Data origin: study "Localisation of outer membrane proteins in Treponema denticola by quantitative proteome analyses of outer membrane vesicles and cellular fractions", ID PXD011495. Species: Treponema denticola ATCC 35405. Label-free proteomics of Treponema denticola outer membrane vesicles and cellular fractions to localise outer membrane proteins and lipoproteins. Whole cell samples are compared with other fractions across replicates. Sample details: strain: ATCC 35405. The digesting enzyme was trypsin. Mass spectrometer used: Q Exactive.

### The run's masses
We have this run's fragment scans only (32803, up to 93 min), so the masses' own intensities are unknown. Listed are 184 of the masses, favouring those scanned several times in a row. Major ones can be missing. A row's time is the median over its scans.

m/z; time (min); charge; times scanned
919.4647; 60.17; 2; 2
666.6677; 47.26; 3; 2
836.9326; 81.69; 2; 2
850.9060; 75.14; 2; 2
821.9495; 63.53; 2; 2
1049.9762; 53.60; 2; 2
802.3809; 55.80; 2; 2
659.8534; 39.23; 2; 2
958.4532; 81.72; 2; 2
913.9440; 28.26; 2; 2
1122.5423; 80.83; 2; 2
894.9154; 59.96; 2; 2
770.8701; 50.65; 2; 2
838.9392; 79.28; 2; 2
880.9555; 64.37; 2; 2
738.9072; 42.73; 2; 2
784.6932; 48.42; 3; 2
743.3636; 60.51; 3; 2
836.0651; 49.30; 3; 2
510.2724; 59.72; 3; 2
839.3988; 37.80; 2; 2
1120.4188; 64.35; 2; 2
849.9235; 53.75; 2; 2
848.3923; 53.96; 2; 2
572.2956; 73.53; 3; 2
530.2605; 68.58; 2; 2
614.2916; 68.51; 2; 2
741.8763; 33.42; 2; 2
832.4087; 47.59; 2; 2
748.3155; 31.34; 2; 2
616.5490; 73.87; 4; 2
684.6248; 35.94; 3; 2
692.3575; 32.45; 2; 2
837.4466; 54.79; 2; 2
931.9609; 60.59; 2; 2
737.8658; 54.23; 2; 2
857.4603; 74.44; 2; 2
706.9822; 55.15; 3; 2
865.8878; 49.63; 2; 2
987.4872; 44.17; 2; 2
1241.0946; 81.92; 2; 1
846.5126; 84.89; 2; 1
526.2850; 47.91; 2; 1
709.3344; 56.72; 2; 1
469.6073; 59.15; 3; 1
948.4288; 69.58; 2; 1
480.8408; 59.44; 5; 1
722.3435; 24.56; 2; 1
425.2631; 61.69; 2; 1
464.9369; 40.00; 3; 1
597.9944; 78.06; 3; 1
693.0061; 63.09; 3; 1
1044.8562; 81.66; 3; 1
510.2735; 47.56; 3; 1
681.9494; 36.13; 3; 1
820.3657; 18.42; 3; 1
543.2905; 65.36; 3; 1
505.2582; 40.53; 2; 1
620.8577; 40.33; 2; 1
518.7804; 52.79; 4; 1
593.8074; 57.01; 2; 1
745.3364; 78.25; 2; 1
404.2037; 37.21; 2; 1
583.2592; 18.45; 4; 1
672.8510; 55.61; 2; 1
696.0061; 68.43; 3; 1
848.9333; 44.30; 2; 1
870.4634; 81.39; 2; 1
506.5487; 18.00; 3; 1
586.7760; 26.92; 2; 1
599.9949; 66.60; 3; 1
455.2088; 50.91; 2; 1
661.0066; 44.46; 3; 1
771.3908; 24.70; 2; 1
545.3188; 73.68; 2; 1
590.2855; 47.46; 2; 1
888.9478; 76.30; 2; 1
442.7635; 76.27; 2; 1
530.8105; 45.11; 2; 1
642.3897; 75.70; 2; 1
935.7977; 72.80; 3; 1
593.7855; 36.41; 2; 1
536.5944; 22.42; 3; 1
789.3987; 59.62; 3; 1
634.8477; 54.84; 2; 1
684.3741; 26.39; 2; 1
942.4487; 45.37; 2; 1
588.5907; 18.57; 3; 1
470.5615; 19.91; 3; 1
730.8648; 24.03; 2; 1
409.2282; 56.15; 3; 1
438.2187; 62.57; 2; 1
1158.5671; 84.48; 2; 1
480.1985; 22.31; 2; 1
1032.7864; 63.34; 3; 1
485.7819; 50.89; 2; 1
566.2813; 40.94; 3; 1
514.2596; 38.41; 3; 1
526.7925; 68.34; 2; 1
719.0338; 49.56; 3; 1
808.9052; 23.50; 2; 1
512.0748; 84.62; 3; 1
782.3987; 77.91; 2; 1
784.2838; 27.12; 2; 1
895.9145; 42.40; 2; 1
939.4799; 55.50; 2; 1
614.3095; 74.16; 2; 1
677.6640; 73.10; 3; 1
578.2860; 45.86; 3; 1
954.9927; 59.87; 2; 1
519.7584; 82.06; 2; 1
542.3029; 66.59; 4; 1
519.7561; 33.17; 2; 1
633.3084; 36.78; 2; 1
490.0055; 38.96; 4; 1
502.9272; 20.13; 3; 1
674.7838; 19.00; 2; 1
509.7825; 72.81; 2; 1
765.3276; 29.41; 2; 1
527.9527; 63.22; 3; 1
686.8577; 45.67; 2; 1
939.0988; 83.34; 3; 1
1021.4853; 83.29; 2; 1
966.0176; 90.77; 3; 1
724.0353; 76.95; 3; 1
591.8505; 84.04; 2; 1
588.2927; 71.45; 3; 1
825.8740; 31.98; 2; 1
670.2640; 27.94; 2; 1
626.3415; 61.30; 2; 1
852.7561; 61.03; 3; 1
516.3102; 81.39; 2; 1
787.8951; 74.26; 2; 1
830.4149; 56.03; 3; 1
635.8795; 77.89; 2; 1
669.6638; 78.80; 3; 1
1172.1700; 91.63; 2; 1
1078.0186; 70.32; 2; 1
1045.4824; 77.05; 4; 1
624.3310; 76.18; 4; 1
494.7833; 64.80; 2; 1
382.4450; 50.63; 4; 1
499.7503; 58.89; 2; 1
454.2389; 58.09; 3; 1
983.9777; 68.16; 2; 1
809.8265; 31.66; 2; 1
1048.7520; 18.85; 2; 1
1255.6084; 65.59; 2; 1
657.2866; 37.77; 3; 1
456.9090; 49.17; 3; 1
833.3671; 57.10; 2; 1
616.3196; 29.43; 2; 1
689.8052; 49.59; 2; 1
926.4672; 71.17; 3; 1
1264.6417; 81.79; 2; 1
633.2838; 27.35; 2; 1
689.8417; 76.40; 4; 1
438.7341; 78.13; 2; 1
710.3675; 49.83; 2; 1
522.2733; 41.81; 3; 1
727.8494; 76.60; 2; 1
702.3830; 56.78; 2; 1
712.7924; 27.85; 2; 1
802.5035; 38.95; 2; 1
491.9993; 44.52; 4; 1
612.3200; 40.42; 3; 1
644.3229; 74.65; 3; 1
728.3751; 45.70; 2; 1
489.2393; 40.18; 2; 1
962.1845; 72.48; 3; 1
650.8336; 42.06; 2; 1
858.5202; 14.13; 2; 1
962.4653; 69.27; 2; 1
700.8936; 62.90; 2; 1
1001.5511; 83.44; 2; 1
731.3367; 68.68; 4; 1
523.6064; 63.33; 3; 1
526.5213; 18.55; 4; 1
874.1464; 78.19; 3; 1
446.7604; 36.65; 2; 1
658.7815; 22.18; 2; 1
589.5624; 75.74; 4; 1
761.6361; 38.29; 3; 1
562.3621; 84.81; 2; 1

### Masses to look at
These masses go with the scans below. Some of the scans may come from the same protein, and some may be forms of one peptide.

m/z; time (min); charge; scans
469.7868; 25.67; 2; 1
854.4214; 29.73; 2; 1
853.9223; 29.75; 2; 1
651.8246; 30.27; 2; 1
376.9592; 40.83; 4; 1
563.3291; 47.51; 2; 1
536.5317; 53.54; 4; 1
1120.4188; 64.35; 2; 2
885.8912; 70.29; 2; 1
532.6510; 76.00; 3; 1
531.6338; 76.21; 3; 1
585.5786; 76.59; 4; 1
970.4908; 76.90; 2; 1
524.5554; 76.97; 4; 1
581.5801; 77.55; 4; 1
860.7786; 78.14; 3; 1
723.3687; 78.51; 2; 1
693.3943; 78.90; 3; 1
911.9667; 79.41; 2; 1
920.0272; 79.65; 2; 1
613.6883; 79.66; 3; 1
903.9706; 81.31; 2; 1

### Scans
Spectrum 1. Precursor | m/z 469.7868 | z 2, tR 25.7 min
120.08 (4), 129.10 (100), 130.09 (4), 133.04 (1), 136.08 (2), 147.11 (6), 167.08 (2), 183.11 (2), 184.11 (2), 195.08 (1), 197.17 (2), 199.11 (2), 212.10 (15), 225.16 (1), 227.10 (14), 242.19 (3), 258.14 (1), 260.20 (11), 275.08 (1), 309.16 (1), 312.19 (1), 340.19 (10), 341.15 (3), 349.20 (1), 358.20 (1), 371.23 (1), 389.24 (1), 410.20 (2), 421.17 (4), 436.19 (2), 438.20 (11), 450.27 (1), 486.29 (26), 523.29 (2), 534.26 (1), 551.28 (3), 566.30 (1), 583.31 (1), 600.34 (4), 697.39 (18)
Rank 1: IKPNPEIK - confident, 99%
What each peak is:
| m/z | ion |
|---|---|
| 129.10 | y1-H2O |
| 130.09 | y1-NH3 |
| 147.11 | y1 |
| 225.16 | b2-NH3 |
| 242.19 | b2 |
| 260.20 | y2 |
| 309.16 | int PNP |
| 340.19 | int PEI |
| 341.15 | int NPE |
| 349.20 | y6++ |
| 371.23 | y3-H2O |
| 389.24 | y3 |
| 438.20 | int PNPE |
| 486.29 | y4 |
| 551.28 | int PNPEI |
| 583.31 | y5-NH3 |
| 600.34 | y5 |
| 697.39 | y6 |

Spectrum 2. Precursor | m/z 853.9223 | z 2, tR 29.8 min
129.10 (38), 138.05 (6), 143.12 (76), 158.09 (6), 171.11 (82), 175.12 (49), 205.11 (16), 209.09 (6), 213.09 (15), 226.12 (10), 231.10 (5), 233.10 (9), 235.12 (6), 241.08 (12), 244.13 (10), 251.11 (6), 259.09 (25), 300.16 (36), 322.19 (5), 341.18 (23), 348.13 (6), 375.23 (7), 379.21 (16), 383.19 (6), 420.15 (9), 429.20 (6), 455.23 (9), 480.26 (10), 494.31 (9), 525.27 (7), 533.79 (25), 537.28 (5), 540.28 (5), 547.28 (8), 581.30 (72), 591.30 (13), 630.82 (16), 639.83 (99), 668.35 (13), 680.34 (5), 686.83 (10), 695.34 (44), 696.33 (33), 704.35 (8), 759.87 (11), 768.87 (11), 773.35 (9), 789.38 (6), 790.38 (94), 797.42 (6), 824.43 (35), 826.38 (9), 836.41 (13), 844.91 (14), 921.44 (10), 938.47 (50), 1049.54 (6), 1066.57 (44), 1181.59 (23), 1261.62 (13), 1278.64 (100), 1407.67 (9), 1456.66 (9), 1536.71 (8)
Rank 1: GLEEPDKNKDTTGFR - confident, 99%
What each peak is:
| m/z | ion |
|---|---|
| 143.12 | a2 |
| 158.09 | y1-NH3 |
| 171.11 | b2 |
| 175.12 | y1 |
| 213.09 | int PD |
| 231.10 | int EE-CO |
| 241.08 | int EE-H2O |
| 244.13 | int DK |
| 259.09 | int EE |
| 300.16 | b3 |
| 322.19 | y2 |
| 341.18 | int PDK |
| 379.21 | y3 |
| 429.20 | b4 |
| 455.23 | int PDKN |
| 480.26 | y4 |
| 525.27 | y9-NH3++ |
| 533.79 | y9++ |
| 581.30 | y5 |
| 591.30 | y10++ |
| 630.82 | y11-H2O++ |
| 639.83 | y11++ |
| 695.34 | y12-H2O++ |
| 696.33 | y6 |
| 704.35 | y12++ |
| 759.87 | y13-H2O++ |
| 768.87 | y13++ |
| 824.43 | y7 |
| 921.44 | y8-NH3 |
| 938.47 | y8 |
| 1049.54 | y9-NH3 |
| 1066.57 | y9 |
| 1181.59 | y10 |
| 1261.62 | y11-NH3 |
| 1278.64 | y11 |
| 1407.67 | y12 |

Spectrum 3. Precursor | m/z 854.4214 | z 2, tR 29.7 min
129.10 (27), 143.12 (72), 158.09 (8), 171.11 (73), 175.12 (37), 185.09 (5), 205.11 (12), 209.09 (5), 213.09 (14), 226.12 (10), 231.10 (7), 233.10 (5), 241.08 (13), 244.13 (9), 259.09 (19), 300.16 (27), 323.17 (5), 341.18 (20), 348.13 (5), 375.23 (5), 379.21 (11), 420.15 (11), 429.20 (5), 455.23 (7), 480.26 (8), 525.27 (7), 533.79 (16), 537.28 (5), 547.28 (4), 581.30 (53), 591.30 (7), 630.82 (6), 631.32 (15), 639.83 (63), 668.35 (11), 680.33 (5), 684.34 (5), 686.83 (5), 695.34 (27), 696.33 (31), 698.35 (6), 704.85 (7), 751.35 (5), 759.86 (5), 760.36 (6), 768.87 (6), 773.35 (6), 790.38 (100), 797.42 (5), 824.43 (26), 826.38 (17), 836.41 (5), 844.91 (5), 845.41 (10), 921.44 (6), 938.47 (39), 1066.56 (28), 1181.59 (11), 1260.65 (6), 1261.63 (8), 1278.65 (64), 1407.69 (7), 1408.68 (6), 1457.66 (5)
Rank 1: GLEEPDKNKDTTGFR at M+1 - confident, 99%
What each peak is:
| m/z | ion |
|---|---|
| 143.12 | a2 |
| 158.09 | y1-NH3 |
| 171.11 | b2 |
| 175.12 | y1 |
| 185.09 | int PD-CO |
| 213.09 | int PD |
| 231.10 | int EE-CO |
| 241.08 | int EE-H2O |
| 244.13 | int DK |
| 259.09 | int EE |
| 300.16 | b3 |
| 341.18 | int PDK |
| 379.21 | y3 |
| 429.20 | b4 |
| 455.23 | int PDKN |
| 480.26 | y4 |
| 525.27 | y9-NH3++ |
| 533.79 | y9++ |
| 581.30 | y5 |
| 591.30 | y10++ |
| 630.82 | y11-H2O++ |
| 631.32 | y11-NH3++ |
| 639.83 | y11++ |
| 695.34 | y12-H2O++ |
| 696.33 | y6 |
| 698.35 | int PDKNKD |
| 759.86 | y13-H2O++ |
| 760.36 | y13-NH3++ |
| 768.87 | y13++ |
| 824.43 | y7 |
| 844.91 | precursor-H2O++ |
| 845.41 | precursor-NH3++ |
| 921.44 | y8-NH3 |
| 938.47 | y8 |
| 1066.56 | y9 |
| 1181.59 | y10 |
| 1261.63 | y11-NH3 |
| 1278.65 | y11 |
| 1407.69 | y12 |

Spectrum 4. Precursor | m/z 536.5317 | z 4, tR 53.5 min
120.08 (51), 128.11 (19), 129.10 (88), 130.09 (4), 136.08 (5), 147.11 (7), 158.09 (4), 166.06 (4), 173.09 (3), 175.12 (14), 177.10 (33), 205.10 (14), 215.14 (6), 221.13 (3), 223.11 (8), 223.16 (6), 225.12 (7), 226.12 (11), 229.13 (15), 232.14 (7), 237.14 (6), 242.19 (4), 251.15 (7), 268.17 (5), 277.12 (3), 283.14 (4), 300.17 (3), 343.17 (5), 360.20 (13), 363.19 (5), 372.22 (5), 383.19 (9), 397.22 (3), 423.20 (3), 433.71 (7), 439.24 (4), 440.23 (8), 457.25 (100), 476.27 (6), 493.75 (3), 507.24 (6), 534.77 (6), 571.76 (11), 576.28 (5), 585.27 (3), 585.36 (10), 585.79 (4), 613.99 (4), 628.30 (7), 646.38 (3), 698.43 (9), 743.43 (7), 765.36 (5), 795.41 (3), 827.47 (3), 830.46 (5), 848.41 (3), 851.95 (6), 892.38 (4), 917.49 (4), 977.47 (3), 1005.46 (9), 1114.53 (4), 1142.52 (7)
Rank 1: GFVHLNREDTFELKPQGR - confident, 99%
What each peak is:
| m/z | ion |
|---|---|
| 120.08 | F immonium |
| 158.09 | y1-NH3 |
| 175.12 | y1 |
| 177.10 | a2 |
| 205.10 | b2 |
| 223.16 | int HL-CO |
| 226.12 | int PQ |
| 229.13 | y4++ |
| 232.14 | y2 |
| 237.14 | int VH |
| 242.19 | int LK |
| 251.15 | int HL |
| 277.12 | int FE |
| 283.14 | int PQG |
| 343.17 | y3-NH3 |
| 360.20 | y3 |
| 439.24 | y4-H2O |
| 440.23 | y4-NH3 |
| 457.25 | y4 |
| 534.77 | b9++ |
| 576.28 | b10-H2O++ |
| 613.99 | y15+++ |
| 698.43 | y6 |
| 795.41 | y13++ |
| 827.47 | y7 |
| 851.95 | y14++ |

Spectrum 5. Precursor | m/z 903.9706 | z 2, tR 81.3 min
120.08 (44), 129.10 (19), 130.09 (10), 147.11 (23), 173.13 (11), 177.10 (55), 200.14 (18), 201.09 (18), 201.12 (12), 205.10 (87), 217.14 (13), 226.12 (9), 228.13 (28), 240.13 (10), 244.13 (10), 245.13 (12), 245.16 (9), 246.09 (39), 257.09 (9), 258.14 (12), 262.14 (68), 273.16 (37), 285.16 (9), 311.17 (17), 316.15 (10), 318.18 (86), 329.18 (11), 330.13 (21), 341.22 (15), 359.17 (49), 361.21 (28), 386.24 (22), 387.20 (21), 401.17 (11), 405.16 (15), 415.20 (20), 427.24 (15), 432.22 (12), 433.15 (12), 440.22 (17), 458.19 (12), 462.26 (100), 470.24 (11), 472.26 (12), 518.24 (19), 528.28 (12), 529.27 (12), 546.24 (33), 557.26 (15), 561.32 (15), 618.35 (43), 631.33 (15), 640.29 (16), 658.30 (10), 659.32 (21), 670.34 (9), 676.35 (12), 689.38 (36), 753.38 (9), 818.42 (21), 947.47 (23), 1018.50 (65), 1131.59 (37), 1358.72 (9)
Rank 1: GFLMNLIAEEAGVTVDK - confident, 99%
What each peak is:
| m/z | ion |
|---|---|
| 120.08 | F immonium |
| 129.10 | y1-H2O |
| 130.09 | y1-NH3 |
| 147.11 | y1 |
| 173.13 | int VT-CO |
| 177.10 | a2 |
| 200.14 | int NL-CO |
| 201.09 | int AE |
| 201.12 | int VT |
| 205.10 | b2 |
| 217.14 | int LM-CO |
| 228.13 | int NL |
| 240.13 | int GVT-H2O |
| 244.13 | y2-H2O |
| 245.13 | int LM |
| 246.09 | int MN |
| 258.14 | int GVT |
| 262.14 | y2 |
| 316.15 | int TVD |
| 318.18 | b3 |
| 329.18 | int AGVT |
| 330.13 | int AEE |
| 341.22 | int NLI |
| 359.17 | int LMN |
| 361.21 | y3 |
| 401.17 | int AEEA |
| 462.26 | y4 |
| 472.26 | int LMNL |
| 546.24 | b5-NH3 |
| 561.32 | y5 |
| 618.35 | y6 |
| 659.32 | b6-NH3 |
| 676.35 | b6 |
| 689.38 | y7 |
| 818.42 | y8 |
| 947.47 | y9 |
| 1018.50 | y10 |
| 1131.59 | y11 |
| 1358.72 | y13 |

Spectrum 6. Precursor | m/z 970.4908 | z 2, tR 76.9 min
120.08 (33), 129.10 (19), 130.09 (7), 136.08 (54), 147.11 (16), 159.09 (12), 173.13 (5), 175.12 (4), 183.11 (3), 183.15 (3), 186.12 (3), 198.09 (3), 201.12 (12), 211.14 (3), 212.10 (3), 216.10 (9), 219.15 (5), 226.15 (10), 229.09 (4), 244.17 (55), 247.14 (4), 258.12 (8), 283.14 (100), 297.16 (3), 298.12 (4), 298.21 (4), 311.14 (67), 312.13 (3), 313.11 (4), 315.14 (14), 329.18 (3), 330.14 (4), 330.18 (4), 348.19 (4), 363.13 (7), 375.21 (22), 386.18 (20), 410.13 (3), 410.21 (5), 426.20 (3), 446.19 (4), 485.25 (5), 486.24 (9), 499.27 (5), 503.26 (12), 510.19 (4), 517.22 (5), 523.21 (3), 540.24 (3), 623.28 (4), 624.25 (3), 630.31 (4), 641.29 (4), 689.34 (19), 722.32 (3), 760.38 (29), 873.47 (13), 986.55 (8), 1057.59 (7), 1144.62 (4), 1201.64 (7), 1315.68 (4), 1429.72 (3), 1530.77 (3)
Rank 1: YFVTNNGSALIAWQMPK - confident, 99%
What each peak is:
| m/z | ion |
|---|---|
| 120.08 | F immonium |
| 129.10 | y1-H2O |
| 130.09 | y1-NH3 |
| 136.08 | Y immonium |
| 147.11 | y1 |
| 159.09 | W immonium |
| 173.13 | int VT-CO |
| 183.11 | int VT-H2O |
| 198.09 | int TN-H2O |
| 201.12 | int VT |
| 216.10 | int TN |
| 219.15 | int FV-CO |
| 226.15 | y2-H2O |
| 229.09 | int NN |
| 244.17 | y2 |
| 247.14 | int FV |
| 258.12 | int AW |
| 283.14 | a2 |
| 298.21 | int ALI |
| 311.14 | b2 |
| 315.14 | int WQ |
| 329.18 | int GSAL |
| 330.14 | int TNN |
| 330.18 | int FVT-H2O |
| 348.19 | int FVT |
| 375.21 | y3 |
| 386.18 | int AWQ |
| 410.21 | b3 |
| 446.19 | int WQM |
| 485.25 | y4-H2O |
| 486.24 | y4-NH3 |
| 499.27 | int IAWQ |
| 503.26 | y4 |
| 517.22 | int AWQM |
| 689.34 | y5 |
| 722.32 | b6-NH3 |
| 760.38 | y6 |
| 873.47 | y7 |
| 986.55 | y8 |
| 1057.59 | y9 |
| 1144.62 | y10 |
| 1201.64 | y11 |
| 1315.68 | y12 |
| 1429.72 | y13 |
| 1530.77 | y14 |

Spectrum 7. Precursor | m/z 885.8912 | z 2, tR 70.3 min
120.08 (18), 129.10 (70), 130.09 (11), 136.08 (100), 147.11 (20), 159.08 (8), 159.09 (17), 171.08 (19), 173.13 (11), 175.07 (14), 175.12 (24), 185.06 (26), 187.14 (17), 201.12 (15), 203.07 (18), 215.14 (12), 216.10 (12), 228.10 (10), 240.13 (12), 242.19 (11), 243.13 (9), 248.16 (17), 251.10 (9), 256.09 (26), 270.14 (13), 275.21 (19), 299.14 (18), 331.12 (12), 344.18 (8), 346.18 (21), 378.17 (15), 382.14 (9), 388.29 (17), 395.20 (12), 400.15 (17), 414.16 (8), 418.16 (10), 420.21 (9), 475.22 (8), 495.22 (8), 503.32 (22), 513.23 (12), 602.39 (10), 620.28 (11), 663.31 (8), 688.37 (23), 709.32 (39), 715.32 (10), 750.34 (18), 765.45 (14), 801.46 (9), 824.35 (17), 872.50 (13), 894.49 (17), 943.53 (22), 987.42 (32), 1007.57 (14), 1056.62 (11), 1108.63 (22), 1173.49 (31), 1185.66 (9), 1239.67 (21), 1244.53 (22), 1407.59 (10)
Rank 1: LSYYAWYDANEYGR - confident, 99%
What each peak is:
| m/z | ion |
|---|---|
| 136.08 | Y immonium |
| 159.09 | W immonium |
| 173.13 | a2 |
| 175.12 | y1 |
| 201.12 | b2 |
| 346.18 | b3-H2O |
| 395.20 | y3 |
| 620.28 | y5-H2O |
| 709.32 | y6 |
| 824.35 | y7 |
| 987.42 | y8 |
| 1173.49 | y9 |
| 1244.53 | y10 |
| 1407.59 | y11 |

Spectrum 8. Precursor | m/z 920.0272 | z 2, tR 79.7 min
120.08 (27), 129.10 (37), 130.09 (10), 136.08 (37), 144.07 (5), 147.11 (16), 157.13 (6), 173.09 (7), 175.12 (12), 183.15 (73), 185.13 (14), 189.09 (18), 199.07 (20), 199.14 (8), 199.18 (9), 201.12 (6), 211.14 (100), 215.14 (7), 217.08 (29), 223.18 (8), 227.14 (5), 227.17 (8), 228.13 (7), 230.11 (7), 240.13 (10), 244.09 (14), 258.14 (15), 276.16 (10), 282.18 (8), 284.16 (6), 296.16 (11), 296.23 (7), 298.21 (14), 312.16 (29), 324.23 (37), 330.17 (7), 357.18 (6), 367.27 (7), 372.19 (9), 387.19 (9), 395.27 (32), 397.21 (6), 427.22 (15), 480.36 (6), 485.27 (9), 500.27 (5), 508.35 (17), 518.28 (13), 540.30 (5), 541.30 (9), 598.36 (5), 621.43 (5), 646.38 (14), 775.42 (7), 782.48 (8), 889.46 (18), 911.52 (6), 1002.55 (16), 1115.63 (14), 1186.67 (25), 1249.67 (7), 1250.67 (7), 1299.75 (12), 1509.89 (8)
Rank 1: DTLPLIALINEKLEEK - confident, 99%
What each peak is:
| m/z | ion |
|---|---|
| 129.10 | y1-H2O |
| 130.09 | y1-NH3 |
| 147.11 | y1 |
| 189.09 | a2 |
| 199.07 | b2-H2O |
| 217.08 | b2 |
| 258.14 | y2-H2O |
| 276.16 | y2 |
| 298.21 | int LIA |
| 312.16 | b3-H2O |
| 324.23 | int LPL |
| 330.17 | b3 |
| 357.18 | int INE |
| 372.19 | int NEK |
| 387.19 | y3-H2O |
| 395.27 | int PLIA |
| 427.22 | b4 |
| 485.27 | int INEK |
| 500.27 | y4-H2O |
| 508.35 | int PLIAL |
| 518.28 | y4 |
| 540.30 | b5 |
| 621.43 | int PLIALI |
| 646.38 | y5 |
| 775.42 | y6 |
| 889.46 | y7 |
| 911.52 | precursor-NH3++ |
| 1002.55 | y8 |
| 1115.63 | y9 |
| 1186.67 | y10 |
| 1299.75 | y11 |
| 1509.89 | y13 |

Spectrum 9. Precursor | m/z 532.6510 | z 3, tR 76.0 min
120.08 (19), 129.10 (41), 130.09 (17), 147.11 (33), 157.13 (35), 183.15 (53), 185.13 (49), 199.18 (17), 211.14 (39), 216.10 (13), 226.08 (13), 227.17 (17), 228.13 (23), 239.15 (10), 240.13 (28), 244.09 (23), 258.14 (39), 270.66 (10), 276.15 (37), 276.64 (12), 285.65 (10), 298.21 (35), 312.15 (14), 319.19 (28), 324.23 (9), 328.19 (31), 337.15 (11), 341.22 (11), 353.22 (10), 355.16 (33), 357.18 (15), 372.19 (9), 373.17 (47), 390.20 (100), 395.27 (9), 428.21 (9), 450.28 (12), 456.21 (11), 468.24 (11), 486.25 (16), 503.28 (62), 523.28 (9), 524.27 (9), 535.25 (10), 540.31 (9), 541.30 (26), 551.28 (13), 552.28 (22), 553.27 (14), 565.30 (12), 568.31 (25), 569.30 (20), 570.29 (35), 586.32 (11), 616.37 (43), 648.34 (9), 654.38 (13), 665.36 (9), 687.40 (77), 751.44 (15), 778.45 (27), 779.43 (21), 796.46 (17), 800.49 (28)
Rank 1: QKDTLPLIALINEK - confident, 99%
What each peak is:
| m/z | ion |
|---|---|
| 120.08 | b2-H2O++ |
| 129.10 | y1-H2O |
| 130.09 | y1-NH3 |
| 147.11 | y1 |
| 157.13 | int IA-CO |
| 183.15 | int LP-CO |
| 185.13 | int IA |
| 199.18 | int LI-CO |
| 211.14 | int LP |
| 216.10 | int NE-CO |
| 226.08 | int NE-H2O |
| 227.17 | int LI |
| 228.13 | int IN |
| 239.15 | b2-H2O |
| 240.13 | b2-NH3 |
| 244.09 | int NE |
| 258.14 | y2-H2O |
| 276.15 | y2 |
| 298.21 | int LIA |
| 324.23 | int LPL |
| 341.22 | int LIN |
| 355.16 | b3-NH3 |
| 357.18 | int INE |
| 372.19 | b3 |
| 373.17 | y3-NH3 |
| 390.20 | y3 |
| 395.27 | int PLIA |
| 456.21 | b4-NH3 |
| 486.25 | y4-NH3 |
| 503.28 | y4 |
| 568.31 | b5-H2O |
| 569.30 | b5-NH3 |
| 586.32 | b5 |
| 616.37 | y5 |
| 665.36 | b6-H2O |
| 687.40 | y6 |
| 778.45 | b7-H2O |
| 779.43 | b7-NH3 |
| 796.46 | b7 |
| 800.49 | y7 |

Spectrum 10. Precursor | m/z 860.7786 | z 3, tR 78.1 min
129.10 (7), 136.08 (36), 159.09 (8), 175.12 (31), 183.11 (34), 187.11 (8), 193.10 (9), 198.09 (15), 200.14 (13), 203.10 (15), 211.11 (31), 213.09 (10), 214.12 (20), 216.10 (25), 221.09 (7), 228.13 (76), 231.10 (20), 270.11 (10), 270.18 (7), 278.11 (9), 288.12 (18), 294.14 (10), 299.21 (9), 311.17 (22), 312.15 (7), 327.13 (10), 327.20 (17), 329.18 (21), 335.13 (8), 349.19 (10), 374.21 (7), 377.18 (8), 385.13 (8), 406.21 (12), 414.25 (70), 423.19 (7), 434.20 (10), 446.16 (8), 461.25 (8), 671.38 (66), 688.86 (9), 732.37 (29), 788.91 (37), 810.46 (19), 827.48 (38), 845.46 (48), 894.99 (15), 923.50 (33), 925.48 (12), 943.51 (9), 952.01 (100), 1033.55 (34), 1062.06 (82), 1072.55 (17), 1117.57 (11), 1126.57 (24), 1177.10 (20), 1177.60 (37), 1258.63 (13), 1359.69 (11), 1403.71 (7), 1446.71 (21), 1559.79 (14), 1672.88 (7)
Rank 1: LNTEGYGGVILSTWFDRPLSAAGR - confident, 99%
What each peak is:
| m/z | ion |
|---|---|
| 136.08 | Y immonium |
| 159.09 | W immonium |
| 175.12 | y1 |
| 193.10 | int GY-CO |
| 198.09 | int NT-H2O |
| 200.14 | a2 |
| 203.10 | int TE-CO |
| 211.11 | b2-NH3 |
| 213.09 | int TE-H2O |
| 214.12 | int GGV |
| 216.10 | int NT |
| 221.09 | int GY |
| 228.13 | b2 |
| 231.10 | int TE |
| 270.11 | int TEG-H2O |
| 270.18 | int GVI |
| 278.11 | int GYG |
| 288.12 | int TEG |
| 311.17 | b3-H2O |
| 312.15 | b3-NH3 |
| 327.20 | int GGVI |
| 329.18 | b3 |
| 335.13 | int GYGG |
| 374.21 | y4 |
| 377.18 | int YGGV |
| 414.25 | y8++ |
| 461.25 | y5 |
| 671.38 | y7 |
| 688.86 | y12++ |
| 732.37 | y13++ |
| 788.91 | y14++ |
| 810.46 | y8-NH3 |
| 827.48 | y8 |
| 845.46 | y15++ |
| 894.99 | y16++ |
| 923.50 | y17++ |
| 925.48 | y9-NH3 |
| 952.01 | y18++ |
| 1033.55 | y19++ |
| 1062.06 | y20++ |
| 1072.55 | y10-NH3 |
| 1126.57 | y21++ |
| 1177.10 | y22++ |
| 1177.60 | y22++ isotope |
| 1258.63 | y11-NH3 |
| 1359.69 | y12-NH3 |
| 1446.71 | y13-NH3 |
| 1559.79 | y14-NH3 |
| 1672.88 | y15-NH3 |

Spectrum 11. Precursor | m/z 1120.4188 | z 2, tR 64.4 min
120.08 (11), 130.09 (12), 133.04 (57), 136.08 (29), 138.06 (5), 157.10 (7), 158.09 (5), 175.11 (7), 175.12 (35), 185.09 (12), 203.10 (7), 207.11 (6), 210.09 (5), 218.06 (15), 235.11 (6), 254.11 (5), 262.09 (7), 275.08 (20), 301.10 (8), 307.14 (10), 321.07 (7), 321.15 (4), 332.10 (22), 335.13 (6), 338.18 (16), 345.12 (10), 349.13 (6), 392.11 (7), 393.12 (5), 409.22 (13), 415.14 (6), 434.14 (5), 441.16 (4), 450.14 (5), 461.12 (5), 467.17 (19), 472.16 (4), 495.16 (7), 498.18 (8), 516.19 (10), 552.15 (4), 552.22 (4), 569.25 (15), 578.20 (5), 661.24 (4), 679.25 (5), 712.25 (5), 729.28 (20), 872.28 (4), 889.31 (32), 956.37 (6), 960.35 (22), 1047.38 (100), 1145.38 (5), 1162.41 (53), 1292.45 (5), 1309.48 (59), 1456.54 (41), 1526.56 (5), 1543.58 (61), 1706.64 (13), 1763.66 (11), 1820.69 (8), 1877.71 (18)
Rank 1: TTC[+57.0215]GGGYSFFDSAC[+57.0215]C[+57.0215]C[+57.0215]AYR - confident, 99%
What each peak is:
| m/z | ion |
|---|---|
| 120.08 | F immonium |
| 133.04 | C(cam) immonium |
| 136.08 | Y immonium |
| 158.09 | y1-NH3 |
| 175.11 | a2 |
| 175.12 | y1 |
| 185.09 | b2-H2O |
| 203.10 | b2 |
| 207.11 | int SF-CO |
| 218.06 | int C[+57.0215]G |
| 235.11 | int SF |
| 262.09 | int TC[+57.0215] |
| 275.08 | int C[+57.0215]GG |
| 321.07 | int C[+57.0215]C[+57.0215] |
| 321.15 | y2-NH3 |
| 332.10 | int C[+57.0215]GGG |
| 335.13 | a3 |
| 338.18 | y2 |
| 345.12 | b3-H2O |
| 392.11 | int AC[+57.0215]C[+57.0215] |
| 409.22 | y3 |
| 516.19 | b6-H2O |
| 552.22 | y4-NH3 |
| 569.25 | y4 |
| 679.25 | b7-H2O |
| 712.25 | y5-NH3 |
| 729.28 | y5 |
| 872.28 | y6-NH3 |
| 889.31 | y6 |
| 960.35 | y7 |
| 1047.38 | y8 |
| 1145.38 | y9-NH3 |
| 1162.41 | y9 |
| 1292.45 | y10-NH3 |
| 1309.48 | y10 |
| 1456.54 | y11 |
| 1526.56 | y12-NH3 |
| 1543.58 | y12 |
| 1706.64 | y13 |
| 1763.66 | y14 |
| 1820.69 | y15 |
| 1877.71 | y16 |

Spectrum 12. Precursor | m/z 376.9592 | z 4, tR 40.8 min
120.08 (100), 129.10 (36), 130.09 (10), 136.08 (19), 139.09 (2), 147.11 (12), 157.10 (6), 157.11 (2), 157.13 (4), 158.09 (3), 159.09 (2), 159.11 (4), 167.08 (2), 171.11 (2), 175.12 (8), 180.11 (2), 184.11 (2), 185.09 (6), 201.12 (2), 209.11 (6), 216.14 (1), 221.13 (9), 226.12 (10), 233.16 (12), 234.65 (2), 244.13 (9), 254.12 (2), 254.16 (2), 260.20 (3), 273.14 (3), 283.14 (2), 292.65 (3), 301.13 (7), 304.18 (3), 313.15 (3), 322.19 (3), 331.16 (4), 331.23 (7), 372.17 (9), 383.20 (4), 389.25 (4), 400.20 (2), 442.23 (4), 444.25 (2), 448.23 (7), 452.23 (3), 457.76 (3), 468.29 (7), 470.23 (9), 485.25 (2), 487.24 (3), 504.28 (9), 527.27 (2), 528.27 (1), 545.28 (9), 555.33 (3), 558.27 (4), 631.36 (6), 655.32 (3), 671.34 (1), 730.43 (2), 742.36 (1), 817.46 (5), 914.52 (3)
Rank 1: FIDKSPSVYHAIK - confident, 99%
What each peak is:
| m/z | ion |
|---|---|
| 120.08 | F immonium |
| 129.10 | y1-H2O |
| 130.09 | y1-NH3 |
| 136.08 | Y immonium |
| 147.11 | y1 |
| 157.10 | int SP-CO |
| 167.08 | int SP-H2O |
| 185.09 | int SP |
| 216.14 | int KS |
| 233.16 | a2 |
| 234.65 | y4++ |
| 244.13 | b4-NH3++ |
| 260.20 | y2 |
| 301.13 | int YH |
| 313.15 | int DKS-H2O |
| 322.19 | int HAI |
| 331.16 | int DKS |
| 331.23 | y3 |
| 372.17 | int YHA |
| 444.25 | int IDKS |
| 457.76 | y8++ |
| 468.29 | y4 |
| 485.25 | int YHAI |
| 504.28 | b4 |
| 631.36 | y5 |
| 655.32 | int PSVYHA |
| 671.34 | b6-NH3 |
| 730.43 | y6 |
| 817.46 | y7 |
| 914.52 | y8 |
Further peaks fit a co-eluting peptide: RPESLPSWR (3+, m/z 376.54): y1 175.12, b2 254.16, b3 383.20, y3 448.23, b4 470.23, y4 545.28

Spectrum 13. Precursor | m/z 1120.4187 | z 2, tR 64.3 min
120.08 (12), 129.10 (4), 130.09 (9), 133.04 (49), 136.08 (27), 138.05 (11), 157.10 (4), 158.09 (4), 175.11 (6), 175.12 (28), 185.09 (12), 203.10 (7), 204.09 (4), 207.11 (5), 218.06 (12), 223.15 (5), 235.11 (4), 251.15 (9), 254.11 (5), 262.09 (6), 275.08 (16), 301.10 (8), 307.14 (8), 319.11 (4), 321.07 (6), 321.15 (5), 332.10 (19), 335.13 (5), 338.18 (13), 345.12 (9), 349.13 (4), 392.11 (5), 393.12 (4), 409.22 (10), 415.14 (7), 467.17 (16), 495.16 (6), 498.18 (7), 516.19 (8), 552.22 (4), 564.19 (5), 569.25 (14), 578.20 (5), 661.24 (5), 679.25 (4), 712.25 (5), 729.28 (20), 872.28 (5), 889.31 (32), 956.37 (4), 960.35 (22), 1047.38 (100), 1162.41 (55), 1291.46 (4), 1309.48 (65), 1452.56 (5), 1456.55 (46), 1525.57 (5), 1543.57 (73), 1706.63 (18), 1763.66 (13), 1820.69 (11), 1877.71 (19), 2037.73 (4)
The same precursor as scan 11 and at about the same time. Shared peaks include scan 11's y9, y10, y11, y12, y13, y14, y15 and y16.
Rank 1: TTC[+57.0215]GGGYSFFDSAC[+57.0215]C[+57.0215]C[+57.0215]AYR - confident, 99%
What each peak is:
| m/z | ion |
|---|---|
| 120.08 | F immonium |
| 133.04 | C(cam) immonium |
| 136.08 | Y immonium |
| 158.09 | y1-NH3 |
| 175.11 | a2 |
| 175.12 | y1 |
| 185.09 | b2-H2O |
| 203.10 | b2 |
| 207.11 | int SF-CO |
| 218.06 | int C[+57.0215]G |
| 235.11 | int SF |
| 262.09 | int TC[+57.0215] |
| 275.08 | int C[+57.0215]GG |
| 301.10 | int TC[+57.0215]G-H2O |
| 319.11 | int TC[+57.0215]G |
| 321.07 | int C[+57.0215]C[+57.0215] |
| 321.15 | y2-NH3 |
| 332.10 | int C[+57.0215]GGG |
| 335.13 | a3 |
| 338.18 | y2 |
| 345.12 | b3-H2O |
| 392.11 | int AC[+57.0215]C[+57.0215] |
| 409.22 | y3 |
| 516.19 | b6-H2O |
| 552.22 | y4-NH3 |
| 569.25 | y4 |
| 679.25 | b7-H2O |
| 712.25 | y5-NH3 |
| 729.28 | y5 |
| 872.28 | y6-NH3 |
| 889.31 | y6 |
| 960.35 | y7 |
| 1047.38 | y8 |
| 1162.41 | y9 |
| 1291.46 | y10-H2O |
| 1309.48 | y10 |
| 1456.55 | y11 |
| 1525.57 | y12-H2O |
| 1543.57 | y12 |
| 1706.63 | y13 |
| 1763.66 | y14 |
| 1820.69 | y15 |
| 1877.71 | y16 |
| 2037.73 | y17 |

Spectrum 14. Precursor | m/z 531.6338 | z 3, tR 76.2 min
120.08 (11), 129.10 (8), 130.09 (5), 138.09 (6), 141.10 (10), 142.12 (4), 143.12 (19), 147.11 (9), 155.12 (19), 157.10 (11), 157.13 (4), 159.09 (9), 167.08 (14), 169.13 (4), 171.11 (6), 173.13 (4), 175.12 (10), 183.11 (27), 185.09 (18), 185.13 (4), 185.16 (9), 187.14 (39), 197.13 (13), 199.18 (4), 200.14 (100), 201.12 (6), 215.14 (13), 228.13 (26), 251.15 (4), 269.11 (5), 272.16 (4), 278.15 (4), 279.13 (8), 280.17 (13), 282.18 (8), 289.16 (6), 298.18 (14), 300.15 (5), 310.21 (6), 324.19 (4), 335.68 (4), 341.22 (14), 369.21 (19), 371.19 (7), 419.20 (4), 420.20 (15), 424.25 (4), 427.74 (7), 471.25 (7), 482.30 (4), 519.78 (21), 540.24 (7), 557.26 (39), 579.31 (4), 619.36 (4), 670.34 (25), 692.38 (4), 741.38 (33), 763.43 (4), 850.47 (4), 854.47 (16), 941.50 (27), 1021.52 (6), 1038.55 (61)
Rank 1: NLLTIPSLAIHMNR - confident, 99%
What each peak is:
| m/z | ion |
|---|---|
| 157.10 | int PS-CO |
| 157.13 | int LA-CO |
| 167.08 | int PS-H2O |
| 173.13 | int SL-CO |
| 175.12 | y1 |
| 183.11 | int SL-H2O |
| 185.09 | int PS |
| 185.13 | int LA |
| 187.14 | int LT-CO |
| 197.13 | int LT-H2O |
| 200.14 | a2 |
| 201.12 | int SL |
| 215.14 | int LT |
| 228.13 | b2 |
| 251.15 | int IH |
| 269.11 | int HM |
| 272.16 | int SLA |
| 279.13 | y4++ |
| 280.17 | int IPS-H2O |
| 289.16 | y2 |
| 298.18 | int IPS |
| 324.19 | b3-NH3 |
| 335.68 | y5++ |
| 341.22 | b3 |
| 369.21 | int PSLA |
| 371.19 | y6++ |
| 420.20 | y3 |
| 424.25 | b4-H2O |
| 427.74 | y7++ |
| 471.25 | y8++ |
| 482.30 | int PSLAI |
| 519.78 | y9++ |
| 540.24 | y4-NH3 |
| 557.26 | y4 |
| 619.36 | int PSLAIH |
| 670.34 | y5 |
| 741.38 | y6 |
| 854.47 | y7 |
| 941.50 | y8 |
| 1021.52 | y9-NH3 |
| 1038.55 | y9 |

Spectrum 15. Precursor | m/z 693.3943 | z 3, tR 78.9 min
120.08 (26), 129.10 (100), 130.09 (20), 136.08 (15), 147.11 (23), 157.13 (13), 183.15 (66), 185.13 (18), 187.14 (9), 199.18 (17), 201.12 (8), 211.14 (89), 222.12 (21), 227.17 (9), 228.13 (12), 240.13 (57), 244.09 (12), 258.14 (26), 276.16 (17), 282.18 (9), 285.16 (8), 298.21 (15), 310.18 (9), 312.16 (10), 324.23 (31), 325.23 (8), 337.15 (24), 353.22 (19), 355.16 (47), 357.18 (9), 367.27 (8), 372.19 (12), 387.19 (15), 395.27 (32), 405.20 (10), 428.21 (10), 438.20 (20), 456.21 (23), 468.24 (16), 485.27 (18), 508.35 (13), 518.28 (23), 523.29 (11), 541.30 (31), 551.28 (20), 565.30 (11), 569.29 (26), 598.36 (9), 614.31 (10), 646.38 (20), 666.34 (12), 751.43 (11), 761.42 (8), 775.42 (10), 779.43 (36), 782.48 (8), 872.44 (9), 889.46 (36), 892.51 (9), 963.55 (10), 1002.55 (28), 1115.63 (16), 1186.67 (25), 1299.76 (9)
Against scan 8, this peptide measures about 239.12 Da heavier. The peaks in common include scan 8's y4, y5, y6, y7, y8, y9, y10 and y11. Moved by the same mass: that scan's b2 to 456.21 (b4 here), b3 to 569.29 (b5 here), b4 to 666.34 (b6 here), b5 to 779.43 (b7 here).
Rank 1: [-17.0265]-QKDTLPLIALINEKLEEK - confident, 99%
What each peak is:
| m/z | ion |
|---|---|
| 129.10 | y1-H2O |
| 130.09 | y1-NH3 |
| 147.11 | y1 |
| 157.13 | int IA-CO |
| 183.15 | int LP-CO |
| 185.13 | int IA |
| 199.18 | int LI-CO |
| 211.14 | int LP |
| 222.12 | b2-H2O |
| 227.17 | int LI |
| 228.13 | int IN |
| 240.13 | b2 |
| 244.09 | int NE |
| 258.14 | y2-H2O |
| 276.16 | y2 |
| 298.21 | int LIA |
| 324.23 | int LPL |
| 337.15 | b3-H2O |
| 355.16 | b3 |
| 357.18 | int INE |
| 372.19 | int NEK |
| 387.19 | y3-H2O |
| 395.27 | int PLIA |
| 405.20 | y3 |
| 428.21 | a4 |
| 438.20 | b4-H2O |
| 456.21 | b4 |
| 485.27 | int INEK |
| 508.35 | int PLIAL |
| 518.28 | y4 |
| 541.30 | a5 |
| 551.28 | b5-H2O |
| 569.29 | b5 |
| 646.38 | y5 |
| 666.34 | b6 |
| 751.43 | a7 |
| 761.42 | b7-H2O |
| 775.42 | y6 |
| 779.43 | b7 |
| 872.44 | y7-NH3 |
| 889.46 | y7 |
| 892.51 | b8 |
| 963.55 | b9 |
| 1002.55 | y8 |
| 1115.63 | y9 |
| 1186.67 | y10 |
| 1299.76 | y11 |

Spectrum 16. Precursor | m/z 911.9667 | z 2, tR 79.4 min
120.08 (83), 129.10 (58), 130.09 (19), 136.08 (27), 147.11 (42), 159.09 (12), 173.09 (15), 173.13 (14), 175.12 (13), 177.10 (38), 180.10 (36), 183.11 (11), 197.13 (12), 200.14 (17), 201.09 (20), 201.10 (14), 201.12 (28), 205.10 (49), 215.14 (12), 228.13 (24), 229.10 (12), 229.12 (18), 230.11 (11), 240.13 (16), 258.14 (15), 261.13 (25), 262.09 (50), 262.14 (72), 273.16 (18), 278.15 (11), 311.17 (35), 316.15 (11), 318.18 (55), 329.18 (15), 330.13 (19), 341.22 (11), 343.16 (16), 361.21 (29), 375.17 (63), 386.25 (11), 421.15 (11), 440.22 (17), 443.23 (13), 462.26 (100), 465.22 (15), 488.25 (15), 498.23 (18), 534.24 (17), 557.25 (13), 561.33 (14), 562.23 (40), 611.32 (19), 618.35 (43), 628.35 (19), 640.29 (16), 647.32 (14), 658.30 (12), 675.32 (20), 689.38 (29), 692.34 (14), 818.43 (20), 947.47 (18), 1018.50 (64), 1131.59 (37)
Compared with scan 5, this peptide measures about 15.99 Da heavier. Shared peaks include that scan's y4, y5, y6, y7, y8, y9, y10 and y11. Shifted by that mass: that scan's b6 to 692.34.
Rank 1: GFLM[+15.9949]NLIAEEAGVTVDK - confident, 99%
What each peak is:
| m/z | ion |
|---|---|
| 120.08 | F immonium |
| 129.10 | y1-H2O |
| 130.09 | y1-NH3 |
| 147.11 | y1 |
| 173.09 | int AE-CO |
| 173.13 | int VT-CO |
| 177.10 | a2 |
| 183.11 | int VT-H2O |
| 200.14 | int NL-CO |
| 201.09 | int AE |
| 201.12 | int VT |
| 205.10 | b2 |
| 228.13 | int NL |
| 240.13 | int GVT-H2O |
| 258.14 | int GVT |
| 261.13 | int LM[+15.9949] |
| 262.09 | int M[+15.9949]N |
| 262.14 | y2 |
| 316.15 | int TVD |
| 318.18 | b3 |
| 329.18 | int AGVT |
| 330.13 | int AEE |
| 341.22 | int NLI |
| 361.21 | y3 |
| 375.17 | int LM[+15.9949]N |
| 462.26 | y4 |
| 465.22 | b4 |
| 488.25 | int LM[+15.9949]NL |
| 561.33 | y5 |
| 562.23 | b5-NH3 |
| 618.35 | y6 |
| 628.35 | b6-CH4SO |
| 675.32 | b6-NH3 |
| 689.38 | y7 |
| 692.34 | b6 |
| 818.43 | y8 |
| 947.47 | y9 |
| 1018.50 | y10 |
| 1131.59 | y11 |

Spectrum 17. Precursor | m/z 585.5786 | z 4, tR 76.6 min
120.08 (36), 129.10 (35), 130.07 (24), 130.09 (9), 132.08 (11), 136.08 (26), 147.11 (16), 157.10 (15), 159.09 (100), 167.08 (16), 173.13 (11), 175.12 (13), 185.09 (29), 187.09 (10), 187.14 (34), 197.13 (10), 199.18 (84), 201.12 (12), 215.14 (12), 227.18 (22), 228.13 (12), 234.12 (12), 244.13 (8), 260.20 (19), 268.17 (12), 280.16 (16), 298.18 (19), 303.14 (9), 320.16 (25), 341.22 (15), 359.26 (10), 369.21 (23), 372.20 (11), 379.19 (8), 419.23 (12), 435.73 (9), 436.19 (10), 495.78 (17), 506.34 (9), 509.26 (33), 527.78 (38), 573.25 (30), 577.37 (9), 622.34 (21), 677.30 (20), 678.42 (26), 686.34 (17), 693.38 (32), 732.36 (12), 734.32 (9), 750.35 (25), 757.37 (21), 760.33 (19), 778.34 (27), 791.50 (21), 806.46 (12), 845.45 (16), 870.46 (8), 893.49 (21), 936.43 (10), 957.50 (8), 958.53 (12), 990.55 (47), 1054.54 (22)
Rank 1: LINFDKNLLTIPSLAIHM[+15.9949]NR - confident, 99%
What each peak is:
| m/z | ion |
|---|---|
| 120.08 | F immonium |
| 175.12 | y1 |
| 199.18 | a2 |
| 227.18 | b2 |
| 280.16 | int IPS-H2O |
| 298.18 | int IPS |
| 341.22 | b3 |
| 369.21 | int PSLA |
| 372.20 | y3-CH4SO |
| 379.19 | y6++ |
| 435.73 | y7++ |
| 436.19 | y3 |
| 495.78 | y9-CH4SO++ |
| 509.26 | y4-CH4SO |
| 527.78 | y9++ |
| 573.25 | y4 |
| 622.34 | y5-CH4SO |
| 686.34 | y5 |
| 693.38 | y6-CH4SO |
| 757.37 | y6 |
| 806.46 | y7-CH4SO |
| 845.45 | b7 |
| 870.46 | y7 |
| 893.49 | y8-CH4SO |
| 957.50 | y8 |
| 958.53 | b8 |
| 990.55 | y9-CH4SO |
| 1054.54 | y9 |
Further peaks fit a co-eluting peptide: YRGEGNTWLTAFVLK (3+, m/z 585.65): y1 147.11, y2 260.20, y3 359.26, y4 506.34, y5 577.37, b6 677.30, y6 678.42, b7 778.34, y7 791.50

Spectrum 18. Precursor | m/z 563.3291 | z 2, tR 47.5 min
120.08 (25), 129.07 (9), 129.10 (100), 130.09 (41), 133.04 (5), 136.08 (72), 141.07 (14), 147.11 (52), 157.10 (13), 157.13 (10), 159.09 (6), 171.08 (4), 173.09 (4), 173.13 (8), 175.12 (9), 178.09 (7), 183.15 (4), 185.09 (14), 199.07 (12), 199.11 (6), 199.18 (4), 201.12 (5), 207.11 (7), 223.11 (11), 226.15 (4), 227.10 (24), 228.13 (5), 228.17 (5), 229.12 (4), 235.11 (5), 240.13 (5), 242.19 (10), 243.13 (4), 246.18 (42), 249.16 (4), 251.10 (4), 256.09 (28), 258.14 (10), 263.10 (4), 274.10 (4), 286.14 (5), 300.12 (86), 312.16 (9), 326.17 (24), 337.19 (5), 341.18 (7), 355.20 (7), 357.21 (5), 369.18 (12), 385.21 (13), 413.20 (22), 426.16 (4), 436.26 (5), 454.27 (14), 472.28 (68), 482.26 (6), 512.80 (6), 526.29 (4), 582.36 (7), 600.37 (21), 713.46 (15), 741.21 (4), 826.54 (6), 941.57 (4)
Rank 1: [+26.0157]-TGDLLKPEVK - probable, 85% or none of these - unlikely, 15%
What each peak is:
| m/z | ion |
|---|---|
| 129.10 | y1-H2O |
| 130.09 | y1-NH3 |
| 147.11 | y1 |
| 157.10 | a2 |
| 185.09 | b2 |
| 199.11 | int PE-CO |
| 201.12 | int DL-CO |
| 226.15 | int KP |
| 227.10 | int PE |
| 228.17 | y2-H2O |
| 229.12 | int DL |
| 242.19 | int LK |
| 246.18 | y2 |
| 286.14 | int GDL |
| 300.12 | b3 |
| 326.17 | int PEV |
| 337.19 | int KPE-H2O |
| 355.20 | int KPE |
| 357.21 | y3-H2O |
| 385.21 | a4 |
| 413.20 | b4 |
| 454.27 | y4-H2O |
| 472.28 | y4 |
| 526.29 | b5 |
| 582.36 | y5-H2O |
| 600.37 | y5 |
| 713.46 | y6 |
| 826.54 | y7 |
| 941.57 | y8 |

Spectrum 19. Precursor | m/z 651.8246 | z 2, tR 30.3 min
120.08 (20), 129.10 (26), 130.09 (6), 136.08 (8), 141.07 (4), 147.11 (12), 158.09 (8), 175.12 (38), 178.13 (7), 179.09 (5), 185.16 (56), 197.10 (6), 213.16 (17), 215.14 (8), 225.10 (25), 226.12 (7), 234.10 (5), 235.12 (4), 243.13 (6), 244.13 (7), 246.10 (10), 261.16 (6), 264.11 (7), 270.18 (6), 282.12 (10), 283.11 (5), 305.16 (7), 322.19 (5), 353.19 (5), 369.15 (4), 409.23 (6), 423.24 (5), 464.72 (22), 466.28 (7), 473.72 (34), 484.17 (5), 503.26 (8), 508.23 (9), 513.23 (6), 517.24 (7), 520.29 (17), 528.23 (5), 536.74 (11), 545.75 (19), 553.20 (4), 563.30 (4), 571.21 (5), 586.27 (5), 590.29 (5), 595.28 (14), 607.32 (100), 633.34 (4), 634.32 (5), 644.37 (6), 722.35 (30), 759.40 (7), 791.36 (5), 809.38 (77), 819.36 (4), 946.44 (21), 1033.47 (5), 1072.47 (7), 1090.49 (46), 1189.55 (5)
Rank 1: IVGSHSDSPTFR - confident, 99%
What each peak is:
| m/z | ion |
|---|---|
| 120.08 | F immonium |
| 158.09 | y1-NH3 |
| 175.12 | y1 |
| 185.16 | a2 |
| 197.10 | int SH-CO |
| 213.16 | b2 |
| 225.10 | int SH |
| 226.12 | int VGS-H2O |
| 244.13 | int VGS |
| 264.11 | int GSH-H2O |
| 270.18 | b3 |
| 282.12 | int GSH |
| 305.16 | y2-NH3 |
| 322.19 | y2 |
| 369.15 | int GSHS |
| 464.72 | y8-H2O++ |
| 473.72 | y8++ |
| 503.26 | y4-NH3 |
| 508.23 | y9-H2O++ |
| 517.24 | y9++ |
| 520.29 | y4 |
| 536.74 | y10-H2O++ |
| 545.75 | y10++ |
| 563.30 | b6-H2O |
| 586.27 | y11-H2O++ |
| 590.29 | y5-NH3 |
| 595.28 | y11++ |
| 607.32 | y5 |
| 722.35 | y6 |
| 791.36 | y7-H2O |
| 809.38 | y7 |
| 946.44 | y8 |
| 1033.47 | y9 |
| 1072.47 | y10-H2O |
| 1090.49 | y10 |

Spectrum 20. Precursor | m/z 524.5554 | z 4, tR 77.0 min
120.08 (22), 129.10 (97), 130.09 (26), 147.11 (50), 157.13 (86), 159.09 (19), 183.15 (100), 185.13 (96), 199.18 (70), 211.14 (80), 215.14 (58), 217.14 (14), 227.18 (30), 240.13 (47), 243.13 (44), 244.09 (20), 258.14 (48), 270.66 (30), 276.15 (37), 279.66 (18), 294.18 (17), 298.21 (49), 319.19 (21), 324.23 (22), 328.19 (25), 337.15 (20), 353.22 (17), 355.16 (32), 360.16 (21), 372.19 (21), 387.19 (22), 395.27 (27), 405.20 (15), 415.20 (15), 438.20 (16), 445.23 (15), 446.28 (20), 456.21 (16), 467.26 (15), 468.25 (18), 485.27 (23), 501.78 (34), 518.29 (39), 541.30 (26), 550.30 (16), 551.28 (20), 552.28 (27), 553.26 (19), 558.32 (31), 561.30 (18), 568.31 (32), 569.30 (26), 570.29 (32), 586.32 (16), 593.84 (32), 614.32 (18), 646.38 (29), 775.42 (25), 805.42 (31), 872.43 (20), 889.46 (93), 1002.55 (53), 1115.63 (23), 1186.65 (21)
Relative to scan 15, the neutral mass is about 17.03 Da heavier. Shared peaks include scan 15's y1, y2, y3, y5, y6, y7, y8 and y9. Shifted by that mass: scan 15's b3 to 372.19, b5 to 586.32.
Rank 1: QKDTLPLIALINEKLEEK - probable, 95%
What each peak is:
| m/z | ion |
|---|---|
| 120.08 | b2-H2O++ |
| 129.10 | y1-H2O |
| 130.09 | y1-NH3 |
| 147.11 | y1 |
| 240.13 | b2-NH3 |
| 258.14 | y2-H2O |
| 276.15 | y2 |
| 298.21 | int LIA |
| 324.23 | int LPL |
| 355.16 | b3-NH3 |
| 372.19 | b3 |
| 387.19 | y3-H2O |
| 395.27 | int PLIA |
| 405.20 | y3 |
| 445.23 | y7++ |
| 456.21 | b4-NH3 |
| 485.27 | int INEK |
| 501.78 | y8++ |
| 558.32 | y9++ |
| 568.31 | b5-H2O |
| 569.30 | b5-NH3 |
| 586.32 | b5 |
| 593.84 | y10++ |
| 646.38 | y5 |
| 775.42 | y6 |
| 872.43 | y7-NH3 |
| 889.46 | y7 |
| 1002.55 | y8 |
| 1115.63 | y9 |

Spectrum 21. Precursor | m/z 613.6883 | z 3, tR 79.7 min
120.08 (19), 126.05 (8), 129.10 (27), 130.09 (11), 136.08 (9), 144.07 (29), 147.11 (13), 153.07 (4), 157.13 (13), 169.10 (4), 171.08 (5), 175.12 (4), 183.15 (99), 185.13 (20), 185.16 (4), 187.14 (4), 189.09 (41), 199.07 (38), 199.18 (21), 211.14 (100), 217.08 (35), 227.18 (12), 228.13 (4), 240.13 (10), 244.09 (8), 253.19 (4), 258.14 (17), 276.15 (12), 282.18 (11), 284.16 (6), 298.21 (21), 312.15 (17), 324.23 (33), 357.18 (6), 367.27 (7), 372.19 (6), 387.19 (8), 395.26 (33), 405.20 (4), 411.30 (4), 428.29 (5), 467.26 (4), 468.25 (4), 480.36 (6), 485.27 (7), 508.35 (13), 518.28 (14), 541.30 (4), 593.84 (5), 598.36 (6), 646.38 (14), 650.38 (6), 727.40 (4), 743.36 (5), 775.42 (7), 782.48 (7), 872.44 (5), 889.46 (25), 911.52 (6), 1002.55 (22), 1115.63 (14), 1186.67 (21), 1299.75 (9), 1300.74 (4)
Same neutral mass as scan 8, at another charge and at about the same time. The peaks in common include scan 8's y4, y5, y6, y7, y8, y9, y10 and y11.
Rank 1: DTLPLIALINEKLEEK - confident, 99%
What each peak is:
| m/z | ion |
|---|---|
| 129.10 | y1-H2O |
| 130.09 | y1-NH3 |
| 147.11 | y1 |
| 189.09 | a2 |
| 199.07 | b2-H2O |
| 217.08 | b2 |
| 258.14 | y2-H2O |
| 276.15 | y2 |
| 298.21 | int LIA |
| 312.15 | b3-H2O |
| 324.23 | int LPL |
| 357.18 | int INE |
| 372.19 | int NEK |
| 387.19 | y3-H2O |
| 395.26 | int PLIA |
| 405.20 | y3 |
| 411.30 | int LIAL |
| 485.27 | int INEK |
| 508.35 | int PLIAL |
| 518.28 | y4 |
| 593.84 | y10++ |
| 646.38 | y5 |
| 650.38 | y11++ |
| 775.42 | y6 |
| 872.44 | y7-NH3 |
| 889.46 | y7 |
| 1002.55 | y8 |
| 1115.63 | y9 |
| 1186.67 | y10 |
| 1299.75 | y11 |

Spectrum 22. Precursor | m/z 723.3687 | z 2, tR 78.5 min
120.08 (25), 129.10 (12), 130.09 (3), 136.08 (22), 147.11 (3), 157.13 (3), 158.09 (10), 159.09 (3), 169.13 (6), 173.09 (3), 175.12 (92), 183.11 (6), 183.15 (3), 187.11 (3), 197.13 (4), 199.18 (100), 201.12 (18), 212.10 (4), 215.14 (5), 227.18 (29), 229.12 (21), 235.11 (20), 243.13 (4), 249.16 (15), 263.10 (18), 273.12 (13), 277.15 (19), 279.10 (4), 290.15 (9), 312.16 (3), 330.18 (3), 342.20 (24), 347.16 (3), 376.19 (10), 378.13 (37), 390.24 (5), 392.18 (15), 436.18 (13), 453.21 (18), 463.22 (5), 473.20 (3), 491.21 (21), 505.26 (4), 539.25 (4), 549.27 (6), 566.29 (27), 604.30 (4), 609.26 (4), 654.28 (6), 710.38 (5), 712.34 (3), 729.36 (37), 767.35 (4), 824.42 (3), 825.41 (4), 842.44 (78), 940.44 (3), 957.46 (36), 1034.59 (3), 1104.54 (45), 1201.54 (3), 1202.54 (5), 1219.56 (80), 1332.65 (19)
Rank 1: ILDFDLYLYDR - confident, 99%
What each peak is:
| m/z | ion |
|---|---|
| 120.08 | F immonium |
| 136.08 | Y immonium |
| 158.09 | y1-NH3 |
| 175.12 | y1 |
| 199.18 | a2 |
| 201.12 | int LD-CO |
| 227.18 | b2 |
| 229.12 | int LD |
| 235.11 | int DF-CO |
| 249.16 | int LY-CO |
| 263.10 | int DF |
| 273.12 | y2-NH3 |
| 277.15 | int LY |
| 279.10 | int YD |
| 290.15 | y2 |
| 342.20 | b3 |
| 376.19 | int LDF |
| 378.13 | int DFD |
| 390.24 | int LYL |
| 392.18 | int DLY |
| 436.18 | y3-NH3 |
| 453.21 | y3 |
| 491.21 | int LDFD |
| 505.26 | int DLYL |
| 539.25 | int FDLY |
| 549.27 | y4-NH3 |
| 566.29 | y4 |
| 604.30 | b5 |
| 712.34 | y5-NH3 |
| 729.36 | y5 |
| 825.41 | y6-NH3 |
| 842.44 | y6 |
| 940.44 | y7-NH3 |
| 957.46 | y7 |
| 1104.54 | y8 |
| 1202.54 | y9-NH3 |
| 1219.56 | y9 |
| 1332.65 | y10 |

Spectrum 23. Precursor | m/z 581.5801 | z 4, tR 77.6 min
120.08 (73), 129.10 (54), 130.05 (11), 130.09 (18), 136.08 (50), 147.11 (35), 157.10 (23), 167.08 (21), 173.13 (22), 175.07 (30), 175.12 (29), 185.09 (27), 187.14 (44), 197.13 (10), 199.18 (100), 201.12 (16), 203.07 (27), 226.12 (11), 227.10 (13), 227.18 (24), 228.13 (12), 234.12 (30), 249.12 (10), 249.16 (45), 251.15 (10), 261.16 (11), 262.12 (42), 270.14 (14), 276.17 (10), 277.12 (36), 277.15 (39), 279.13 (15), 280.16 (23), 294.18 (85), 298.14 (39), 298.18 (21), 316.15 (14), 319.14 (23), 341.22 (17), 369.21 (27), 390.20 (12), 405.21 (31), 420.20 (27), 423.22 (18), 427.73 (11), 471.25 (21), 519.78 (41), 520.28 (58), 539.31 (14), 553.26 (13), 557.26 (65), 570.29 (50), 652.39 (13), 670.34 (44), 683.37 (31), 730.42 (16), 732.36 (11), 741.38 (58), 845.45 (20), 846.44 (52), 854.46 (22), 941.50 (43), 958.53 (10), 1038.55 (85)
Relative to scan 17, the neutral mass is about 15.99 Da lighter. Shared peaks include that scan's b2, b3, b7, b8 and y1. Shifted by that mass: scan 17's y3 to 420.20, y4 to 557.26, y5 to 670.34, y6 to 741.38, y7 to 854.46.
Rank 1: LINFDKNLLTIPSLAIHMNR - confident, 99%
What each peak is:
| m/z | ion |
|---|---|
| 120.08 | F immonium |
| 175.12 | y1 |
| 199.18 | a2 |
| 227.18 | b2 |
| 279.13 | y4++ |
| 280.16 | int IPS-H2O |
| 298.18 | int IPS |
| 341.22 | b3 |
| 369.21 | int PSLA |
| 420.20 | y3 |
| 423.22 | b7++ |
| 427.73 | y7++ |
| 471.25 | y8++ |
| 519.78 | y9++ |
| 557.26 | y4 |
| 670.34 | y5 |
| 741.38 | y6 |
| 845.45 | b7 |
| 854.46 | y7 |
| 941.50 | y8 |
| 958.53 | b8 |
| 1038.55 | y9 |

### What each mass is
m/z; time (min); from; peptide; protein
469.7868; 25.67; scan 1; IKPNPEIK; M18 family aminopeptidase (Q73PH0)
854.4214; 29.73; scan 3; GLEEPDKNKDTTGFR at M+1; Sulfatase-modifying factor enzyme-like domain-containing protein (Q73J62)
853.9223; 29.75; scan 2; GLEEPDKNKDTTGFR; Sulfatase-modifying factor enzyme-like domain-containing protein (Q73J62)
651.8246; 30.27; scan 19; IVGSHSDSPTFR; M18 family aminopeptidase (Q73PH0)
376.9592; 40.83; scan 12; FIDKSPSVYHAIK; M18 family aminopeptidase (Q73PH0)
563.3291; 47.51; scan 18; [+26.0157]-TGDLLKPEVK; M18 family aminopeptidase (Q73PH0)
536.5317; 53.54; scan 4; GFVHLNREDTFELKPQGR; M18 family aminopeptidase (Q73PH0)
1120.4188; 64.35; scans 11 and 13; TTC[+57.0215]GGGYSFFDSAC[+57.0215]C[+57.0215]C[+57.0215]AYR; Sulfatase-modifying factor enzyme-like domain-containing protein (Q73J62)
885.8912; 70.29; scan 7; LSYYAWYDANEYGR; Sulfatase-modifying factor enzyme-like domain-containing protein (Q73J62)
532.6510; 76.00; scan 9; QKDTLPLIALINEK; M18 family aminopeptidase (Q73PH0)
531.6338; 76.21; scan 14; NLLTIPSLAIHMNR; M18 family aminopeptidase (Q73PH0)
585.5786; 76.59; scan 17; LINFDKNLLTIPSLAIHM[+15.9949]NR; M18 family aminopeptidase (Q73PH0)
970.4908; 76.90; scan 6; YFVTNNGSALIAWQMPK; M18 family aminopeptidase (Q73PH0)
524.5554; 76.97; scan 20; QKDTLPLIALINEKLEEK; M18 family aminopeptidase (Q73PH0)
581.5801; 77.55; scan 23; LINFDKNLLTIPSLAIHMNR; M18 family aminopeptidase (Q73PH0)
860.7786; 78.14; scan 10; LNTEGYGGVILSTWFDRPLSAAGR; M18 family aminopeptidase (Q73PH0)
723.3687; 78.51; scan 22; ILDFDLYLYDR; M18 family aminopeptidase (Q73PH0)
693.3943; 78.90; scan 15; [-17.0265]-QKDTLPLIALINEKLEEK; M18 family aminopeptidase (Q73PH0)
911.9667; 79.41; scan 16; GFLM[+15.9949]NLIAEEAGVTVDK; M18 family aminopeptidase (Q73PH0)
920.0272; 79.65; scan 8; DTLPLIALINEKLEEK; M18 family aminopeptidase (Q73PH0)
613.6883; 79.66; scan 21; DTLPLIALINEKLEEK; M18 family aminopeptidase (Q73PH0)
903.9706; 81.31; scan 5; GFLMNLIAEEAGVTVDK; M18 family aminopeptidase (Q73PH0)

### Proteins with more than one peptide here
- Scans 1, 4, 5, 6, 8, 9, 10, 12, 14, 15, 16, 17, 18, 19, 20, 21, 22 and 23: 14 peptides of M18 family aminopeptidase (TDE_0829, Q73PH0). These scans cover residues 10-22, 32-66, 76-95, 103-126, 131-160 and 171-216 of its 430 residues.
- Scans 2, 3, 7, 11 and 13: 3 peptides of Sulfatase-modifying factor enzyme-like domain-containing protein (TDE_2714, Q73J62). These scans cover residues 560-573 and 623-656 of its 663 residues.